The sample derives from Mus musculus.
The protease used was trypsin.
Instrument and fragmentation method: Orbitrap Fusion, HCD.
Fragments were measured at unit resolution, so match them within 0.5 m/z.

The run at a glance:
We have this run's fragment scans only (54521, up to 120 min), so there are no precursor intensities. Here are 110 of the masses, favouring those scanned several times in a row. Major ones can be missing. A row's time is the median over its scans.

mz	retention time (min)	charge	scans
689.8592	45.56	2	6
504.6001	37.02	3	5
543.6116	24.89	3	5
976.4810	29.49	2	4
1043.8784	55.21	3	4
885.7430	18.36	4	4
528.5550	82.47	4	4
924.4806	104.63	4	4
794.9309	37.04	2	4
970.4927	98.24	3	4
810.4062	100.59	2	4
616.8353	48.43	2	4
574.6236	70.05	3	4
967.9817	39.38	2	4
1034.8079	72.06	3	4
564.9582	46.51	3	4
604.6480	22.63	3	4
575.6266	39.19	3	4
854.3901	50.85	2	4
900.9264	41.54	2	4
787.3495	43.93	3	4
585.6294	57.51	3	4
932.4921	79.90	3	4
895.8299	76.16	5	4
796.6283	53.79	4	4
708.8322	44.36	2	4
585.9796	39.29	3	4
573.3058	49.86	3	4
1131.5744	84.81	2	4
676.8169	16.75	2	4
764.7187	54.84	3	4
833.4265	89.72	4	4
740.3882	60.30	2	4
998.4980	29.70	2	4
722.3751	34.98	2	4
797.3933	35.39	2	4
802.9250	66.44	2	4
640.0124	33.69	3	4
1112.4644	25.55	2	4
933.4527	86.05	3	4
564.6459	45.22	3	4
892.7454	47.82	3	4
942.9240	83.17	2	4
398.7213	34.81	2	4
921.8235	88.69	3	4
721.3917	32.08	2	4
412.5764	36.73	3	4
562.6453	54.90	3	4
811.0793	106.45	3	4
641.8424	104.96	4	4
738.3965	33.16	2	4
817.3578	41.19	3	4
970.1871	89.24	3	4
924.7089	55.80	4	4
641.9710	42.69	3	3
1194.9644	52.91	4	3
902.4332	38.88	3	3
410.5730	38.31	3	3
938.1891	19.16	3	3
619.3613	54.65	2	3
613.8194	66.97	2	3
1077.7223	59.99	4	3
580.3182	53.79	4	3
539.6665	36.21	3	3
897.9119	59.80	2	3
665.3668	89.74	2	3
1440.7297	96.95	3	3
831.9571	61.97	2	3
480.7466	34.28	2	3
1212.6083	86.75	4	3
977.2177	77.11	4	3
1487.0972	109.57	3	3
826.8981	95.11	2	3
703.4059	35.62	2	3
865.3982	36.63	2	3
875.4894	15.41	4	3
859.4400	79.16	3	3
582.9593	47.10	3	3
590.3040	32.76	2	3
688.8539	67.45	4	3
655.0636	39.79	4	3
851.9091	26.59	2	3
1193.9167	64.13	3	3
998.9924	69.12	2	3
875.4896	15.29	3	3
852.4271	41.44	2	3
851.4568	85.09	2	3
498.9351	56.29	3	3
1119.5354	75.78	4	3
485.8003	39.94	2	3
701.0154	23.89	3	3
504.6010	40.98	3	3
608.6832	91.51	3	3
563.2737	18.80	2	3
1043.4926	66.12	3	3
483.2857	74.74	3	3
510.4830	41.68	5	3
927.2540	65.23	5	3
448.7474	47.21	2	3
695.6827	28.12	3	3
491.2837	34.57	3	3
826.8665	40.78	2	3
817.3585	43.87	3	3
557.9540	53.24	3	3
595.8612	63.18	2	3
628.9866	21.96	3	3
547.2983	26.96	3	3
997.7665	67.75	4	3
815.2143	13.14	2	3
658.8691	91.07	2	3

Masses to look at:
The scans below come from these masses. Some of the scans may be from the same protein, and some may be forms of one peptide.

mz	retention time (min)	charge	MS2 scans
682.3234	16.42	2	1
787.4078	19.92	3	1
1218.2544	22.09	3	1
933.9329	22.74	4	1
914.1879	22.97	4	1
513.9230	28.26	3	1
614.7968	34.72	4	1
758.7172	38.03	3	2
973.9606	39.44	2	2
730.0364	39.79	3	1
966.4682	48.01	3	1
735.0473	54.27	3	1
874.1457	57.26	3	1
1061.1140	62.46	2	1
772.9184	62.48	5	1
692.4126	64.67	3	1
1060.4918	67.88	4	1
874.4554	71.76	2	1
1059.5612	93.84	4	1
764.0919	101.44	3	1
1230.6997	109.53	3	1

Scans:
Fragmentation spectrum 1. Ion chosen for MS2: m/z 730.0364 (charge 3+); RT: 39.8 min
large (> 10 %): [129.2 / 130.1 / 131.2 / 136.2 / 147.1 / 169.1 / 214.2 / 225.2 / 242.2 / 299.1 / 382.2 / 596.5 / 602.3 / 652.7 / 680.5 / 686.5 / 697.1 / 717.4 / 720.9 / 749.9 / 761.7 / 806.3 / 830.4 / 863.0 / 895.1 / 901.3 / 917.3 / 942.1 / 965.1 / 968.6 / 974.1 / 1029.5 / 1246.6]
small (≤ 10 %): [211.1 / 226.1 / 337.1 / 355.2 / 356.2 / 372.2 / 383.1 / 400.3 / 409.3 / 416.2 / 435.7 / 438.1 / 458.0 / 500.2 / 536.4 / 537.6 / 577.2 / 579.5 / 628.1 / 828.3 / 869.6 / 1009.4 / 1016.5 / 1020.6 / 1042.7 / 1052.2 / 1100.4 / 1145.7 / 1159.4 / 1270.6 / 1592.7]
Identified fragments:
* 129.2 = y1-H2O
* 147.1 = y1
* 214.2 = a2
* 225.2 = b2-NH3
* 242.2 = b2
* 299.1 = b3
* 372.2 = a4
* 382.2 = b4-H2O
* 400.3 = b4
* 602.3 = y5
* 697.1 = y12^2
* 717.4 = y6
* 761.7 = y13^2
* 830.4 = y7
* 895.1 = y16^2
* 901.3 = y8
* 965.1 = b18^2 or y18-H2O^2
* 974.1 = y18^2
* 1016.5 = y9
* 1029.5 = y19-NH3^2 or y19-H2O^2
* 1246.6 = y11
* 1270.6 = b12-NH3
* 1592.7 = y14
Suggested sequence: LQGTPVAQM(+15.99)TEDAIDGERLK
ID confidence: firm
From: Complement C3 (C3, Q2UVX4, Bos taurus), a common contaminant

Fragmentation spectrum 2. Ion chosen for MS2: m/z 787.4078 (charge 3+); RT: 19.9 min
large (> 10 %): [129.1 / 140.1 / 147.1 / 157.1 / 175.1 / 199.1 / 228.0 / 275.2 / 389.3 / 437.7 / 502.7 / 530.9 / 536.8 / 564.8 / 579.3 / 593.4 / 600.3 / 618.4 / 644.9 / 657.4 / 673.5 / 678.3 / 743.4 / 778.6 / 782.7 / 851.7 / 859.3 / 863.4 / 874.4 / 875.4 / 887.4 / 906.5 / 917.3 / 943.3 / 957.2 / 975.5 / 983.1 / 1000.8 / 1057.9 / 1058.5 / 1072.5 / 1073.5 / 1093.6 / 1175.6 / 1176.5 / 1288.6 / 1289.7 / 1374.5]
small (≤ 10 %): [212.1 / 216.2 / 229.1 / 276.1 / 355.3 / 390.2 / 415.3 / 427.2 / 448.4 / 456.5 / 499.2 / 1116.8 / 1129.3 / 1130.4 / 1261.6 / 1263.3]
Identified fragments:
* 129.1 = y1-H2O
* 147.1 = y1
* 157.1 = b2-H2O
* 175.1 = b2
* 228.0 = b3-H2O
* 275.2 = y2
* 389.3 = y7^2
* 437.7 = y8^2
* 536.8 = y10^2
* 579.3 = b12-H2O^2
* 593.4 = y11^2
* 644.9 = b13^2
* 657.4 = y12^2
* 678.3 = y6
* 863.4 = b9
* 874.4 = y8
* 875.4 = y8 isotope
* 906.5 = y17^2
* 957.2 = y18^2
* 975.5 = y9
* 1000.8 = y19^2
* 1057.9 = y20^2
* 1072.5 = y10
* 1073.5 = y10 isotope
* 1093.6 = y21^2
* 1175.6 = b12
* 1176.5 = b12 isotope
* 1288.6 = b13
* 1289.7 = b13 isotope
Suggested sequence: SSADSTSARPSQIPTPVSTNTKK
ID confidence: firm
From: Adenomatous polyposis coli protein (Apc, Q61315)

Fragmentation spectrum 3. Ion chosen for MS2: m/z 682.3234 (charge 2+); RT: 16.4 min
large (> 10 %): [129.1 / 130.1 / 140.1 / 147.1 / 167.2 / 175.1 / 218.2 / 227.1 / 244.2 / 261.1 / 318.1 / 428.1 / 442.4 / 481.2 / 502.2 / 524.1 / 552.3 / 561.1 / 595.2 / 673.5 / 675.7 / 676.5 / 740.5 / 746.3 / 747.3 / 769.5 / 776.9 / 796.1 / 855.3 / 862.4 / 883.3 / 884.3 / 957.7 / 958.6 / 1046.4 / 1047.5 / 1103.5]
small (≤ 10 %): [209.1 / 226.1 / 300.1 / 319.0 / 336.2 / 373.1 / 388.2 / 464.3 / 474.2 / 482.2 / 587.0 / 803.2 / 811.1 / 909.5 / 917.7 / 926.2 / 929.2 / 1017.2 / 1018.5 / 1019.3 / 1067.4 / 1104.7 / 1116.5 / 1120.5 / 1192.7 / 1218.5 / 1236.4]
Identified fragments:
* 129.1 = y1-H2O
* 147.1 = y1
* 226.1 = b2-H2O
* 227.1 = b2-NH3
* 244.2 = b2
* 261.1 = y2
* 318.1 = y3
* 373.1 = b3
* 442.4 = b7^2
* 464.3 = y4-NH3
* 474.2 = a4
* 481.2 = y4
* 482.2 = y4 isotope
* 502.2 = b4
* 673.5 = precursor-H2O^2
* 746.3 = b6
* 747.3 = b6 isotope
* 862.4 = y7
* 883.3 = b7
* 884.3 = b7 isotope
* 1046.4 = b8
* 1047.5 = b8 isotope
* 1103.5 = b9
* 1104.7 = b9 isotope
* 1120.5 = y9
Suggested sequence: SREEPFHYGNK
ID confidence: firm
From: Prickle-like protein 2 (Prickle2, Q80Y24)

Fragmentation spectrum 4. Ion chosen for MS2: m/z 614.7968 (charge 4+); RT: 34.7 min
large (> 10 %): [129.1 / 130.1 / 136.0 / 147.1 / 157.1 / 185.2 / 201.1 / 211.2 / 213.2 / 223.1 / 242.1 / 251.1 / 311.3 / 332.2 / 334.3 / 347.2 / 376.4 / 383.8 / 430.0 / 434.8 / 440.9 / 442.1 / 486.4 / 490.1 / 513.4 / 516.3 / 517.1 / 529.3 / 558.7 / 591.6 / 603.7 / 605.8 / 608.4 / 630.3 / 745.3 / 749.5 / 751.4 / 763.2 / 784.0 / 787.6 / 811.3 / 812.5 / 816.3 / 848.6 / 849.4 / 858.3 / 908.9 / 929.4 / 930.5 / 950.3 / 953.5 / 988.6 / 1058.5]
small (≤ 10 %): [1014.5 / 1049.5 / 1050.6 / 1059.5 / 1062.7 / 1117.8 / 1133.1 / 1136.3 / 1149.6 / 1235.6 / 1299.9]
Identified fragments:
* 129.1 = y1-H2O
* 136.0 = imm. Y
* 147.1 = y1
* 201.1 = y2-NH3
* 223.1 = a2
* 251.1 = b2
* 332.2 = b3-H2O
* 430.0 = y8^2
* 442.1 = y4
* 630.3 = y6
* 745.3 = y7
* 858.3 = y8
* 929.4 = y9
* 988.6 = y19-H2O^2
* 1058.5 = y10
* 1059.5 = y10 isotope
Suggested sequence: YSVLQQHAEADGVEALDSTSHAK
ID confidence: good
From: Sortilin (Sort1, Q6PHU5)

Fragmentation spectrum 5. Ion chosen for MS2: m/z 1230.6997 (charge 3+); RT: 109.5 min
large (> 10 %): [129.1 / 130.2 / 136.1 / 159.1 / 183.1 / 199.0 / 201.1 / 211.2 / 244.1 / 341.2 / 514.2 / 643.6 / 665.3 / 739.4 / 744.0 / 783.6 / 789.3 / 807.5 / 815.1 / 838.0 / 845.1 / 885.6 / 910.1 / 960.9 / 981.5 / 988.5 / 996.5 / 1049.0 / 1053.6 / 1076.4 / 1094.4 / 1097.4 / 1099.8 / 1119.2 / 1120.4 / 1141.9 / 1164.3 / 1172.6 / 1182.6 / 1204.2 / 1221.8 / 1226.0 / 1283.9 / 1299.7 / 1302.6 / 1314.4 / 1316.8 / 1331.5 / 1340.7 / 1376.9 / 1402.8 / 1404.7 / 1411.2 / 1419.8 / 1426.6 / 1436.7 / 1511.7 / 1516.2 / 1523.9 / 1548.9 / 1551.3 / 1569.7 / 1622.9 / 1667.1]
Identified fragments: none
Suggested sequence: unknown

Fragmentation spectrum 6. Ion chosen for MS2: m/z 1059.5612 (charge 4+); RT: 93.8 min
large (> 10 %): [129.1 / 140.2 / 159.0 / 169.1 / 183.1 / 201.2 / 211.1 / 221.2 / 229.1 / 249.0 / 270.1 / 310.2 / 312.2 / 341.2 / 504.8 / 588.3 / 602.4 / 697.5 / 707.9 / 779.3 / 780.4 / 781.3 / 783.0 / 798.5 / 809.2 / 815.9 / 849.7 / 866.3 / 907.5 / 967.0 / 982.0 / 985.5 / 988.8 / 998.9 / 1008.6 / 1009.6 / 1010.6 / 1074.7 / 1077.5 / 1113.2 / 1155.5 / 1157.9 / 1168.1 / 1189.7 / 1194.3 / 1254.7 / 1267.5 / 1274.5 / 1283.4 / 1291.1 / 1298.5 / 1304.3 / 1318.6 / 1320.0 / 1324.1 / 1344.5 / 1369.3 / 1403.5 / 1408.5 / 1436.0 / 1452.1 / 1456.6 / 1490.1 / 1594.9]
Identified fragments: none
Suggested sequence: unknown

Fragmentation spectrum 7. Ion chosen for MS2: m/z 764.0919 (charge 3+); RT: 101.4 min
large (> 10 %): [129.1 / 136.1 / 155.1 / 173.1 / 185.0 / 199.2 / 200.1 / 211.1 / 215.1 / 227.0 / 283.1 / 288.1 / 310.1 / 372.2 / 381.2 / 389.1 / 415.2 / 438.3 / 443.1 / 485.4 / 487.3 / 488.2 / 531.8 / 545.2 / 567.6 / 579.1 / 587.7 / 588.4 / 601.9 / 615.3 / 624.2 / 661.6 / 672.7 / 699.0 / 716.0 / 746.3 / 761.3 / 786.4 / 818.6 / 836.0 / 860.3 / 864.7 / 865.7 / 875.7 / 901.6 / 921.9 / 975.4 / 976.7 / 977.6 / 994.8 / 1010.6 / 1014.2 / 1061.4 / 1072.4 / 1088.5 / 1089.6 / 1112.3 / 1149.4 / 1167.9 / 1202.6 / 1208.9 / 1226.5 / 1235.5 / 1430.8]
Identified fragments:
* 129.1 = y1-H2O
* 136.1 = imm. Y
* 310.1 = y2
* 381.2 = y6^2
* 545.2 = b9^2 or y9^2
* 601.9 = b10^2
* 716.0 = b12^2
* 761.3 = y6
* 860.3 = y7
* 921.9 = y15^2
* 975.4 = y8 or b8
* 994.8 = y16^2
* 1088.5 = y9
* 1202.6 = b10
Suggested sequence: FGPFQRLENLIDVPLIQYK
ID confidence: firm
From: Transcription elongation factor, mitochondrial (Tefm, Q5SSK3)

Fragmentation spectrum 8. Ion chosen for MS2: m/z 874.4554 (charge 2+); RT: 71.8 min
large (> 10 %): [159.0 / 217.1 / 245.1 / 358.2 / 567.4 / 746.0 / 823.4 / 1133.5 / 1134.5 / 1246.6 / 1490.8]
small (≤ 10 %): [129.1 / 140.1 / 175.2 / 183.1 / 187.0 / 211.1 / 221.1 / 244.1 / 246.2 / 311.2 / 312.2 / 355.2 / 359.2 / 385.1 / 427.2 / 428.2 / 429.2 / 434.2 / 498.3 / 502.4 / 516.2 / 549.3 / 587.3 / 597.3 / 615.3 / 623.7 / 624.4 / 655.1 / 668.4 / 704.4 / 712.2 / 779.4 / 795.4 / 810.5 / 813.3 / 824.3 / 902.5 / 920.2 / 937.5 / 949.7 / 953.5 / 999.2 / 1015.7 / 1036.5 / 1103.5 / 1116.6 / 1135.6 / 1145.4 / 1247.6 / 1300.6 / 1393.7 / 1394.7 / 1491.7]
Identified fragments:
* 159.0 = b2
* 175.2 = y1
* 355.2 = b4
* 434.2 = y4
* 502.4 = b5
* 567.4 = y10^2
* 587.3 = a6
* 615.3 = b6
* 746.0 = y13^2
* 795.4 = y14^2
* 823.4 = y7
* 824.3 = y7 isotope
* 937.5 = y8
* 1036.5 = y9
* 1133.5 = y10
* 1134.5 = y10 isotope
* 1246.6 = y11
* 1247.6 = y11 isotope
* 1393.7 = y12
* 1394.7 = y12 isotope
* 1490.8 = y13
* 1491.7 = y13 isotope
Suggested sequence: SAVPFLPVNPEYSATR
ID confidence: firm
From: ARF GTPase-activating protein GIT1 (Git1, Q68FF6)

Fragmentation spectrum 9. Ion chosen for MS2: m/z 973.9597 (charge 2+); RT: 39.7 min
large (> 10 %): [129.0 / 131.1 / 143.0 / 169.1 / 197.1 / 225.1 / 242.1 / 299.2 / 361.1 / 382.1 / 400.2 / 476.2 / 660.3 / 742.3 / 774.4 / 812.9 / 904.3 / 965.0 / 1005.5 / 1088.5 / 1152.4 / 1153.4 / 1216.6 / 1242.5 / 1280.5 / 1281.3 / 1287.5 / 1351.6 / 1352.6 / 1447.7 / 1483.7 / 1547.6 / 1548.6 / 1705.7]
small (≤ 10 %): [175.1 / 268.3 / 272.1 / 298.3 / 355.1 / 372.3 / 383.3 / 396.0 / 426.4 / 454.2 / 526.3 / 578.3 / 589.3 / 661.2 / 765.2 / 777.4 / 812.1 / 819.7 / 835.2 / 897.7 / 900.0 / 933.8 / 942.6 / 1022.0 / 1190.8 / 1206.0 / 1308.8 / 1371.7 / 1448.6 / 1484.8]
Against scan 1, the neutral mass is about 241.18 Da lighter. The peaks in common include scan 1's b2, b3 and b4. Shifted by that mass: that scan's y5 to 361.1 (y3 here), y6 to 476.2 (y4 here), y7 to 589.3 (y5 here), y8 to 660.3 (y6 here), y11 to 1005.5 (y9 here).
Identified fragments:
* 175.1 = y1
* 225.1 = b2-NH3
* 242.1 = b2
* 299.2 = b3
* 361.1 = y3
* 372.3 = a4
* 382.1 = b4-H2O
* 400.2 = b4
* 476.2 = y4
* 578.3 = b6-H2O
* 589.3 = y5
* 660.3 = y6
* 661.2 = y6 isotope
* 774.4 = y14^2
* 777.4 = b8-H2O
* 904.3 = y8
* 942.6 = b9
* 965.0 = precursor-H2O^2
* 1005.5 = y9
* 1152.4 = y10
* 1153.4 = y10 isotope
* 1280.5 = y11
* 1287.5 = b12
* 1351.6 = y12
* 1352.6 = y12 isotope
* 1547.6 = y14
* 1548.6 = y14 isotope
* 1705.7 = y16
Suggested sequence: LQGTPVAQM(+15.99)TEDAIDGER
ID confidence: firm
From: Complement C3 (C3, Q2UVX4, Bos taurus), a common contaminant

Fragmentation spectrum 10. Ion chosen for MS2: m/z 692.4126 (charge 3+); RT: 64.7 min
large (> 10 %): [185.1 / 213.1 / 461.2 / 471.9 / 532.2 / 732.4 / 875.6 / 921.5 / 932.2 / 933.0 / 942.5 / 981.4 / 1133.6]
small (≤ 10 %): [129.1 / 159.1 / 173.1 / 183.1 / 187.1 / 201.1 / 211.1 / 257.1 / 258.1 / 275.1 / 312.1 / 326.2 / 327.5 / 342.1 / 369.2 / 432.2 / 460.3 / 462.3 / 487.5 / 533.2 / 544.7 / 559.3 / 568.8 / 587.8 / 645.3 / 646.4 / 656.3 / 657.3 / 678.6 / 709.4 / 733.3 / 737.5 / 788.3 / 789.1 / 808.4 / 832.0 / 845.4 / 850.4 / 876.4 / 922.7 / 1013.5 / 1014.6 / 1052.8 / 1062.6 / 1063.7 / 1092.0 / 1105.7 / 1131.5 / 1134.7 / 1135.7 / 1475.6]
Identified fragments:
* 129.1 = y1-H2O or y2-H2O^2
* 185.1 = a2
* 213.1 = b2
* 257.1 = y2-H2O
* 258.1 = y2-NH3
* 275.1 = y2
* 326.2 = b3
* 461.2 = y4
* 462.3 = y4 isotope
* 471.9 = y9^2
* 532.2 = y5
* 533.2 = y5 isotope
* 645.3 = y6
* 732.4 = y7
* 733.3 = y7 isotope
* 788.3 = y15^2
* 832.0 = y16^2
* 845.4 = y8
* 850.4 = b8
* 875.6 = y17^2
* 921.5 = a9
* 932.2 = y18^2
* 942.5 = y9
* 981.4 = y19^2
* 1013.5 = y10
* 1062.6 = b10
* 1063.7 = b10 isotope
* 1133.6 = b11
* 1134.7 = b11 isotope
Suggested sequence: LVLSSPRPVLAPLSIAGEQK
ID confidence: firm
From: Phosphatidylinositol 4,5-bisphosphate 5-phosphatase A (Inpp5j, P59644)

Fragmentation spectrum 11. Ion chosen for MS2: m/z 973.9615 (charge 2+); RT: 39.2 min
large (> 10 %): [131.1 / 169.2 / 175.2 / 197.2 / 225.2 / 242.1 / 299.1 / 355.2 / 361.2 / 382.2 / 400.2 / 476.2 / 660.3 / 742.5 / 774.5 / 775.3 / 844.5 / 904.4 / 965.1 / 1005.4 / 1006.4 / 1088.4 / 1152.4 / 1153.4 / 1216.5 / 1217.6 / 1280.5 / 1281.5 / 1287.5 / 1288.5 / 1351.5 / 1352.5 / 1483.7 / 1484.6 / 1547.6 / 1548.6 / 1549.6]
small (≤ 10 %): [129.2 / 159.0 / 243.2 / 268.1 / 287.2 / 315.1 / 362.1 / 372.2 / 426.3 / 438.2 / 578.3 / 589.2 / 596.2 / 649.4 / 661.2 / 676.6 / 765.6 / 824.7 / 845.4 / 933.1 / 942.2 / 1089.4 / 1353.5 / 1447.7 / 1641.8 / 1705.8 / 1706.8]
The same precursor as scan 9. Recurring here: scan 9's y8, y9, y10, y11, y12, y14, y14^2 and y16.
Identified fragments:
* 175.2 = y1
* 225.2 = b2-NH3
* 242.1 = b2
* 287.2 = y2-NH3
* 299.1 = b3
* 361.2 = y3
* 362.1 = y3 isotope
* 372.2 = a4
* 382.2 = b4-H2O
* 400.2 = b4
* 476.2 = y4
* 578.3 = b6-H2O
* 589.2 = y5
* 596.2 = b6
* 649.4 = b7-H2O
* 660.3 = y6
* 661.2 = y6 isotope
* 774.5 = y14^2
* 775.3 = y7
* 824.7 = y15^2
* 844.5 = y16-H2O^2
* 904.4 = y8
* 965.1 = precursor-H2O^2
* 1005.4 = y9
* 1006.4 = y9 isotope
* 1152.4 = y10
* 1153.4 = y10 isotope
* 1280.5 = y11
* 1281.5 = y11 isotope
* 1287.5 = b12
* 1288.5 = b12 isotope
* 1351.5 = y12
* 1352.5 = y12 isotope
* 1547.6 = y14
* 1548.6 = y14 isotope
* 1705.8 = y16
* 1706.8 = y16 isotope
Suggested sequence: LQGTPVAQM(+15.99)TEDAIDGER
ID confidence: firm
From: Complement C3 (C3, Q2UVX4, Bos taurus), a common contaminant

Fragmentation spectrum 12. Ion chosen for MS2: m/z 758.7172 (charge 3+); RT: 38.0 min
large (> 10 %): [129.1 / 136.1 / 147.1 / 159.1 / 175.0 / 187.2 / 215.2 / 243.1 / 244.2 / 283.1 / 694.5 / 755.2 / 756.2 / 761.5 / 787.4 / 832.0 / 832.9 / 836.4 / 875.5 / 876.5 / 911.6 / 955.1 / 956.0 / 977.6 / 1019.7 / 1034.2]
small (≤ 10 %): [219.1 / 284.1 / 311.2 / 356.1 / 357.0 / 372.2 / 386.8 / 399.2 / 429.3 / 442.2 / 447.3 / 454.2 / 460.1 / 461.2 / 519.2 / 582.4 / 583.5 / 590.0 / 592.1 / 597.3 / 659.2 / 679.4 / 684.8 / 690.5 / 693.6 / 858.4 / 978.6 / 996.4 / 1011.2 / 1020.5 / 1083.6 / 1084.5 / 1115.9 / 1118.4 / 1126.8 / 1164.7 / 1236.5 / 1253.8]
Identified fragments: none
Suggested sequence: no confident match

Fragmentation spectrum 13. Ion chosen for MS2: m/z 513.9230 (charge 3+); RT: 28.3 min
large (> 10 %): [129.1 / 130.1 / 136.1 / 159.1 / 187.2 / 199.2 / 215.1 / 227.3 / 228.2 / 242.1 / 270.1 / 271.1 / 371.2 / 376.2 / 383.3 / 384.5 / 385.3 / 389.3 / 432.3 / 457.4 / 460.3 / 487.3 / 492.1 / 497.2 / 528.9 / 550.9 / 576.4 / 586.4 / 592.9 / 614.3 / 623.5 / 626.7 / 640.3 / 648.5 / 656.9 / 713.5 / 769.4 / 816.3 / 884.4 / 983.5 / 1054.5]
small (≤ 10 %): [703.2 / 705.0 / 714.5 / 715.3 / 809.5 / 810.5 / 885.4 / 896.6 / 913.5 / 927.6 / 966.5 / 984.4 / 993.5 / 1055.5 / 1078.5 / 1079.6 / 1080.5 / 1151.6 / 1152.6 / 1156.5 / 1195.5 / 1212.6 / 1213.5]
Identified fragments:
* 159.1 = imm. W
* 270.1 = b2-H2O or y2-H2O
* 371.2 = b3-H2O
* 376.2 = y6-H2O^2
* 389.3 = b3
* 492.1 = y8^2
* 576.4 = y10^2
* 626.7 = y11^2 or b11^2
* 640.3 = y5
* 769.4 = y6
* 884.4 = y7
* 885.4 = y7 isotope
* 966.5 = y8-NH3
* 983.5 = y8
* 984.4 = y8 isotope
* 1054.5 = y9
* 1055.5 = y9 isotope
* 1151.6 = y10
* 1152.6 = y10 isotope
Suggested sequence: WTTPAVDEHSQLR
ID confidence: firm
From: Cytoplasmic dynein 2 intermediate chain 1 (Dync2i1, Q8C761)

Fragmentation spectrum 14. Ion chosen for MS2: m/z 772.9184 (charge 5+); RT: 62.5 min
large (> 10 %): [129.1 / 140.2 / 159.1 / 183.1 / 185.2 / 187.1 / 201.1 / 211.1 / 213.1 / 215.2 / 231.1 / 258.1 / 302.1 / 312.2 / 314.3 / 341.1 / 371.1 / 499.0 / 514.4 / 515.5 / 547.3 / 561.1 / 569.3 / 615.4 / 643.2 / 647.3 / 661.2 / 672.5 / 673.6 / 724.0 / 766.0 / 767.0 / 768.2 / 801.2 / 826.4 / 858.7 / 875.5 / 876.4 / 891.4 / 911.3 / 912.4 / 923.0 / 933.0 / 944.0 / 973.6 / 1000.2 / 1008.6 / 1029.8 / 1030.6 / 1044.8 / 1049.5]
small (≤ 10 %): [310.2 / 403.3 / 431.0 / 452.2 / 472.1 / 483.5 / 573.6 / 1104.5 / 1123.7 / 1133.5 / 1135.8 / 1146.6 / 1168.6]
Identified fragments: none
Suggested sequence: no confident match

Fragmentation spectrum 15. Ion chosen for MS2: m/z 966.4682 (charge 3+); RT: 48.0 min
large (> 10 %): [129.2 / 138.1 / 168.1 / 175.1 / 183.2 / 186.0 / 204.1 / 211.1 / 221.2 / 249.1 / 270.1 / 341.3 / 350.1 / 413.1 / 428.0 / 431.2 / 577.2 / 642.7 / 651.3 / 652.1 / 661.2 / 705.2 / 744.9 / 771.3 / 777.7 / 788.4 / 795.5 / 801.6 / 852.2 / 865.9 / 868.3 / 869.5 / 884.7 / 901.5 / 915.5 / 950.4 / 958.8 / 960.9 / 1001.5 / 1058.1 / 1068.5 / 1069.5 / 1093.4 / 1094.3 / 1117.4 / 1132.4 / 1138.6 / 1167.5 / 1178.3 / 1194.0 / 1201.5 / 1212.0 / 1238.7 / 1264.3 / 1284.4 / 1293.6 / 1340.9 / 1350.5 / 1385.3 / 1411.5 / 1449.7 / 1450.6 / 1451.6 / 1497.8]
Identified fragments:
* 175.1 = y1
* 577.2 = y5
* 651.3 = b12^2
* 705.2 = y6
* 801.6 = b15^2
* 865.9 = b16^2
* 868.3 = y7
* 869.5 = y7 isotope
* 915.5 = b17^2
* 958.8 = b18^2
* 1068.5 = y9
* 1069.5 = y9 isotope
* 1167.5 = y10
* 1293.6 = y23^2
* 1385.3 = y25^2
* 1497.8 = y13
Suggested sequence: KALDYVQDHSSGVSNEVSIYQSSIDR
ID confidence: firm
From: Isoform 2 of Sorbin and SH3 domain-containing protein 2 (Sorbs2, Q3UTJ2-2) (or a close relative)

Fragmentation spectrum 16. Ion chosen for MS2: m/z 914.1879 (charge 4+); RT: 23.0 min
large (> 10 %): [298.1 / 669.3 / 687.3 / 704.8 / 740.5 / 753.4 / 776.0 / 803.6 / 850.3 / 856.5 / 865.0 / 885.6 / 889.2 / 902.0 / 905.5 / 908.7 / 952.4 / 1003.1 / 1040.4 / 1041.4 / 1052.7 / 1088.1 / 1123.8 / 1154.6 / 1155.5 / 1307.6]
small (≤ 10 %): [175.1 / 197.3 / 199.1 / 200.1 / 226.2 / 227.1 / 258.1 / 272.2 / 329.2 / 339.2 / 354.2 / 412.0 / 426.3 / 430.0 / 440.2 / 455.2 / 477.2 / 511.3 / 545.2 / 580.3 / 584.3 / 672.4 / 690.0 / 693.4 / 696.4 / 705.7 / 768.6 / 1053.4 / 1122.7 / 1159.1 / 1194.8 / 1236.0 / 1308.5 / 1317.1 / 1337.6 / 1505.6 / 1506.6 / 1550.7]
Identified fragments:
* 258.1 = y2-H2O
* 440.2 = b4-NH3
* 477.2 = y4
* 687.3 = b6
* 693.4 = y6
* 704.8 = b13^2 or y13^2
* 740.5 = b14^2
* 753.4 = y14^2
* 776.0 = b15^2
* 902.0 = y17^2
* 952.4 = y18^2
* 1003.1 = y19^2
* 1040.4 = b9
* 1041.4 = b9 isotope
* 1052.7 = y20^2
* 1088.1 = y21^2
* 1123.8 = y22^2 or b22^2
* 1159.1 = y23^2 or b23^2
* 1194.8 = y24^2
* 1307.6 = y26^2
* 1505.6 = y14
* 1506.6 = y14 isotope
* 1550.7 = b15
Suggested sequence: KAQEETPQQPEAAAAVTTPVTPAGHSHPETN(+0.98)SNEK
ID confidence: good
Could also be: KAQEETPQQPEAAAAVTTPVTPAGHSHPETNSN(+0.98)EK (speculative)
Localization is not certain.
From: Band 4.1-like protein 1 (Epb41l1, Q9Z2H5)

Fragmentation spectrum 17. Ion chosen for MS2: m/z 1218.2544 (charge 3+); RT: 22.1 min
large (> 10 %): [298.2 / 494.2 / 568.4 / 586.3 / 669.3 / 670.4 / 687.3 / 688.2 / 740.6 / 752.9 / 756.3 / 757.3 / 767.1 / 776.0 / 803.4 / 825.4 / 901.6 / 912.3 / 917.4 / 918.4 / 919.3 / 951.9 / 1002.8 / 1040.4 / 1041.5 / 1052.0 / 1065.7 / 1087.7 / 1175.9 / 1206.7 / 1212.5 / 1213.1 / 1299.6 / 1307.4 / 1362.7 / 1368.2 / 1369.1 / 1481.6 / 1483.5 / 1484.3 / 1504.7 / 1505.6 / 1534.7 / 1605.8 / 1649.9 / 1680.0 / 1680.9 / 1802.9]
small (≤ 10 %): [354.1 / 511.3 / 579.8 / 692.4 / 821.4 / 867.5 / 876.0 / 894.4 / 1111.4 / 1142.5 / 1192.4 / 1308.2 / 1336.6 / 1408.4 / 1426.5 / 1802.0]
Compared with scan 16, the neutral mass is about 0.98 Da lighter. Recurring here: scan 16's b6, b9, b14^2, b15^2, y17^2, y19^2, y21^2 and y26^2.
Identified fragments:
* 586.3 = b5
* 687.3 = b6
* 688.2 = b6 isotope
* 692.4 = y6
* 740.6 = b14^2
* 752.9 = y14^2
* 756.3 = a7
* 776.0 = b15^2
* 803.4 = y15^2
* 821.4 = y7
* 825.4 = b16^2
* 876.0 = b17^2
* 894.4 = b8-H2O
* 901.6 = y17^2
* 912.3 = b8
* 917.4 = b18-H2O^2
* 918.4 = y8
* 919.3 = y8 isotope
* 951.9 = y18^2
* 1002.8 = y19^2
* 1040.4 = b9
* 1041.5 = b9 isotope
* 1052.0 = y20^2
* 1087.7 = y21^2
* 1142.5 = y10
* 1175.9 = y34^3
* 1212.5 = precursor-H2O^3
* 1299.6 = b26^2
* 1307.4 = y26^2
* 1336.6 = y12
* 1368.2 = b27^2
* 1481.6 = b29^2
* 1483.5 = y29^2
* 1504.7 = y14
* 1505.6 = y14 isotope
* 1534.7 = y30^2
* 1605.8 = y15
* 1649.9 = b16
Suggested sequence: KAQEETPQQPEAAAAVTTPVTPAGHSHPETNSNEK
ID confidence: firm
From: Band 4.1-like protein 1 (Epb41l1, Q9Z2H5)

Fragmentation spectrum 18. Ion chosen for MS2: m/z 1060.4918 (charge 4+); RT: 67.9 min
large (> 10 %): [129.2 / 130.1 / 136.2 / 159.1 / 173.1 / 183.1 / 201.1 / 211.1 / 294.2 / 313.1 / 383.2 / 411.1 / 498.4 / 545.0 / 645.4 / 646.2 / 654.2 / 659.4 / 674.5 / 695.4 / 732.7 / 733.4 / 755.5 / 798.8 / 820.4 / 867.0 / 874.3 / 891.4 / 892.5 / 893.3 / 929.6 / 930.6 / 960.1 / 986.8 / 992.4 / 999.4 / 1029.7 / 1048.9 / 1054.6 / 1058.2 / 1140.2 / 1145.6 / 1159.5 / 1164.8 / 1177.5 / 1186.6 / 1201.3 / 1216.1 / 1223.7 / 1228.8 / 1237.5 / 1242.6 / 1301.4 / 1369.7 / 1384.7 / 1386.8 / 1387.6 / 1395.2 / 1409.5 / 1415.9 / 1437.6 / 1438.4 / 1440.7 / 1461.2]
Identified fragments:
* 129.2 = a1 or y1-H2O
* 136.2 = imm. Y
* 294.2 = y2
* 654.2 = y5
* 659.4 = b12^2
* 732.7 = b13^2 or y19-H2O^3
* 755.5 = y6
* 820.4 = b7
* 867.0 = y15^2
* 874.3 = b8-NH3
* 891.4 = b8
* 892.5 = b8 isotope
* 929.6 = y8
* 930.6 = y8 isotope
* 960.1 = b26^3
* 999.4 = y17^2
* 1054.6 = y28^3
* 1058.2 = y9
* 1159.5 = y10
* 1228.8 = b34^3 or y22-NH3^2
* 1237.5 = y22^2
* 1386.8 = y25^2
Suggested sequence: RGQYESVAPSQNFPDSSATDTHQFILAETESSTTMQFK with an M+3 precursor
ID confidence: tentative
Could also be: RGQYESVAPSQN(+0.98)FPDSSATDTHQFILAETESSTTMQFK with an M+2 precursor (speculative); RGQYESVAPSQ(+0.98)NFPDSSATDTHQFILAETESSTTMQFK with an M+2 precursor (speculative); RGQYESVAPSQNFPDSSATDTHQ(+0.98)FILAETESSTTMQFK with an M+2 precursor (speculative)
Either deamidation, or the instrument picked a heavier isotope.
From: Versican core protein (Vcan, Q62059)

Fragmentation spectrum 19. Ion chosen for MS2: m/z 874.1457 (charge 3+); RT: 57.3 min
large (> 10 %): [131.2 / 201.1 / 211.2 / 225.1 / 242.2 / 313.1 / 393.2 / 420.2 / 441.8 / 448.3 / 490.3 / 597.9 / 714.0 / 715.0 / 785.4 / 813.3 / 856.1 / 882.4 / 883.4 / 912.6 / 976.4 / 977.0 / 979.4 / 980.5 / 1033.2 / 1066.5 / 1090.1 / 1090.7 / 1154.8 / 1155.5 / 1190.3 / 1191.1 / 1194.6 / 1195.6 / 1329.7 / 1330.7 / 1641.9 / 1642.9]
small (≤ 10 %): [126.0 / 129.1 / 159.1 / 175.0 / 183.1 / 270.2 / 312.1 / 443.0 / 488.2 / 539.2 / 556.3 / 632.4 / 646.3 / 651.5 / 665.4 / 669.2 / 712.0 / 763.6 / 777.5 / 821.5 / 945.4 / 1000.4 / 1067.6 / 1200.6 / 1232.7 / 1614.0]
Identified fragments:
* 175.0 = y1
* 225.1 = b2-NH3
* 242.2 = b2
* 313.1 = b3
* 393.2 = y7^2
* 441.8 = y8^2
* 488.2 = y4
* 490.3 = y9^2
* 539.2 = b5-NH3
* 556.3 = b5
* 597.9 = b10^2
* 646.3 = b11^2
* 665.4 = y13^2
* 669.2 = b6
* 714.0 = y14^2
* 785.4 = y7
* 821.5 = b15^2
* 856.1 = y16^2
* 882.4 = y8
* 883.4 = y8 isotope
* 912.6 = y17^2
* 976.4 = y18^2
* 979.4 = y9
* 980.5 = y9 isotope
* 1033.2 = y19^2
* 1066.5 = b9
* 1067.6 = b9 isotope
* 1090.1 = y20^2
* 1154.8 = y21^2
* 1190.3 = y22^2
* 1194.6 = b10
* 1195.6 = b10 isotope
* 1232.7 = y12
* 1329.7 = y13
* 1641.9 = b15
* 1642.9 = b15 isotope
Suggested sequence: LQAENLQLRQPPGPVPPPSLPSER
ID confidence: firm
From: ARF GTPase-activating protein GIT1 (Git1, Q68FF6)

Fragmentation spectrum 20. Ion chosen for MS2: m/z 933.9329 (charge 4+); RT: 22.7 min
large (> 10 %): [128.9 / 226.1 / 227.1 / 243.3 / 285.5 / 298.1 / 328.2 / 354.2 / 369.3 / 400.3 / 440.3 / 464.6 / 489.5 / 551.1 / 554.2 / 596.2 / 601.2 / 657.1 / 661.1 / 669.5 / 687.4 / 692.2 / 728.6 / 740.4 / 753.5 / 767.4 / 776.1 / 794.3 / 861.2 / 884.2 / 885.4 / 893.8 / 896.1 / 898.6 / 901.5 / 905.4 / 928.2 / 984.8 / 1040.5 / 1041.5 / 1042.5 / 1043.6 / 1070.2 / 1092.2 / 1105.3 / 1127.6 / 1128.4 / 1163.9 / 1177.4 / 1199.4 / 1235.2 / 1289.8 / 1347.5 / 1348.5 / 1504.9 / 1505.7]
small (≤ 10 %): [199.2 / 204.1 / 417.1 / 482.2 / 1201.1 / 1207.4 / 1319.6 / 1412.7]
Identified fragments:
* 328.2 = b3
* 440.3 = b4-NH3
* 687.4 = b6
* 692.2 = y6
* 728.6 = y20^3
* 740.4 = b14^2
* 776.1 = b15^2 or y22^3
* 893.8 = b26^3
* 898.6 = y26^3
* 1040.5 = b9
* 1041.5 = b9 isotope
* 1042.5 = y19^2
* 1092.2 = y20^2
* 1127.6 = y21^2
* 1163.9 = b22^2 or b34-H3PO4^3
* 1199.4 = b23^2
* 1289.8 = y25-H2O^2
* 1319.6 = y12-NH3 or b12-H2O
* 1347.5 = y26^2
* 1504.9 = y14
* 1505.7 = y14 isotope
Suggested sequence: KAQEETPQQPEAAAAVTTPVT(+79.97)PAGHSHPETNSNEK
ID confidence: tentative
Could also be: KAQEETPQQPEAAAAVTT(+79.97)PVTPAGHSHPETNSNEK (speculative); KAQEETPQQPEAAAAVT(+79.97)TPVTPAGHSHPETNSNEK (speculative)
Localization is not certain.
From: Band 4.1-like protein 1 (Epb41l1, Q9Z2H5)

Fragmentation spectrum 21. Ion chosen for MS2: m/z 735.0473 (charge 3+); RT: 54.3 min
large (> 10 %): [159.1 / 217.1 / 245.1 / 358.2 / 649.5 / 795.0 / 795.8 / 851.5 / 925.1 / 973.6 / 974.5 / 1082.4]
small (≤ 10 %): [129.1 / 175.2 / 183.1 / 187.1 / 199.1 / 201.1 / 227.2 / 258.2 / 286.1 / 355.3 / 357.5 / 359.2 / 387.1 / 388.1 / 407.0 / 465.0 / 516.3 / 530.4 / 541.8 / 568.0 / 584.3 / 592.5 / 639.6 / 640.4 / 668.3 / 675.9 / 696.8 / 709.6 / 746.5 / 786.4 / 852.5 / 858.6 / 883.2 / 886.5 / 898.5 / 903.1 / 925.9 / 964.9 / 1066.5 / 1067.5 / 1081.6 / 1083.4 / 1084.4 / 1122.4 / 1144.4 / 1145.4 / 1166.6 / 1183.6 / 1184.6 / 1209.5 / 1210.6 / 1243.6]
Compared with scan 8, this peptide measures about 455.22 Da heavier. The peaks in common include that scan's b2, b4 and y1. Moved by the same mass, divided by the ion's charge: that scan's y10^2 to 795.0 (y14^2 here), y13^2 to 973.6 (y17^2 here).
Identified fragments:
* 159.1 = b2
* 175.2 = y1
* 258.2 = b3
* 355.3 = b4
* 530.4 = y14^3
* 696.8 = y12^2
* 746.5 = y13^2
* 795.0 = y14^2
* 851.5 = y15^2
* 925.1 = y16^2
* 973.6 = y17^2
Suggested sequence: SAVPFLPVNPEYSATRNQGR
ID confidence: good
From: ARF GTPase-activating protein GIT1 (Git1, Q68FF6)

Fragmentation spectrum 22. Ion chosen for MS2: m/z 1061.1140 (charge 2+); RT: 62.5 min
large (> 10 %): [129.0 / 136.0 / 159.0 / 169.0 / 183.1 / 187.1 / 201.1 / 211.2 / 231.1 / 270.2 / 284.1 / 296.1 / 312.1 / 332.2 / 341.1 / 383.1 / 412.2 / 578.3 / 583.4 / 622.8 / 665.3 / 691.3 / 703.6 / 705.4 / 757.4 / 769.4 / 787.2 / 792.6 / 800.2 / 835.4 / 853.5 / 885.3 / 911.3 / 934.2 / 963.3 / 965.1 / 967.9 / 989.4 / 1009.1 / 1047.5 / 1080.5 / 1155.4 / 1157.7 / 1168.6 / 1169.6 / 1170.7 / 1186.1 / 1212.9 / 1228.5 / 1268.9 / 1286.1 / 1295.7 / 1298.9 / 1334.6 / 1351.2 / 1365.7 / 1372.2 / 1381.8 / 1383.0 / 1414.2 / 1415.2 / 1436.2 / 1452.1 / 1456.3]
Identified fragments: none
Suggested sequence: no reliable match

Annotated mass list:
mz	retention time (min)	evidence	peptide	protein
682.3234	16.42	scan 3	SREEPFHYGNK	Prickle2
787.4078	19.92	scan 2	SSADSTSARPSQIPTPVSTNTKK	Apc
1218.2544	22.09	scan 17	KAQEETPQQPEAAAAVTTPVTPAGHSHPETNSNEK	Epb41l1
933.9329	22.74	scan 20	KAQEETPQQPEAAAAVTTPVT(+79.97)PAGHSHPETNSNEK (site uncertain)	Epb41l1
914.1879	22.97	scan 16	KAQEETPQQPEAAAAVTTPVTPAGHSHPETN(+0.98)SNEK (site uncertain)	Epb41l1
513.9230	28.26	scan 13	WTTPAVDEHSQLR	Dync2i1
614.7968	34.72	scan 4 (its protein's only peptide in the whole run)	YSVLQQHAEADGVEALDSTSHAK	Sort1 (rests on one peptide)
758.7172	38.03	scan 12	not assigned	-
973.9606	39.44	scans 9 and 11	LQGTPVAQM(+15.99)TEDAIDGER	C3 of Bos taurus, a contaminant
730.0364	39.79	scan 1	LQGTPVAQM(+15.99)TEDAIDGERLK	C3 of Bos taurus, a contaminant
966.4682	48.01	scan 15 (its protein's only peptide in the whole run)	KALDYVQDHSSGVSNEVSIYQSSIDR	Sorbs2 (or a close relative) (rests on one peptide)
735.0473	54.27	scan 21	SAVPFLPVNPEYSATRNQGR	Git1
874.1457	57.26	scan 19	LQAENLQLRQPPGPVPPPSLPSER	Git1
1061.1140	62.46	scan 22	not assigned	-
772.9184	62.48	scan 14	not assigned	-
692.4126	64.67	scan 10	LVLSSPRPVLAPLSIAGEQK	Inpp5j
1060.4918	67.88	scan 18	RGQYESVAPSQNFPDSSATDTHQFILAETESSTTMQFK with an M+3 precursor (uncertain)	Vcan
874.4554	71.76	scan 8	SAVPFLPVNPEYSATR	Git1
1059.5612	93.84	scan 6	not assigned	-
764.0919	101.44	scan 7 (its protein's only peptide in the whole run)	FGPFQRLENLIDVPLIQYK	Tefm (rests on one peptide)
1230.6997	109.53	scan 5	not assigned	-

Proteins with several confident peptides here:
- Scans 1, 9 and 11: 2 peptides of Complement C3 (C3, Q2UVX4, Bos taurus), a common contaminant. These scans cover residues 981-1000 of its 1661 residues.
- Scans 8, 19 and 21: 3 peptides of ARF GTPase-activating protein GIT1 (Git1, Q68FF6). These scans cover residues 319-338 and 473-496 of its 770 residues.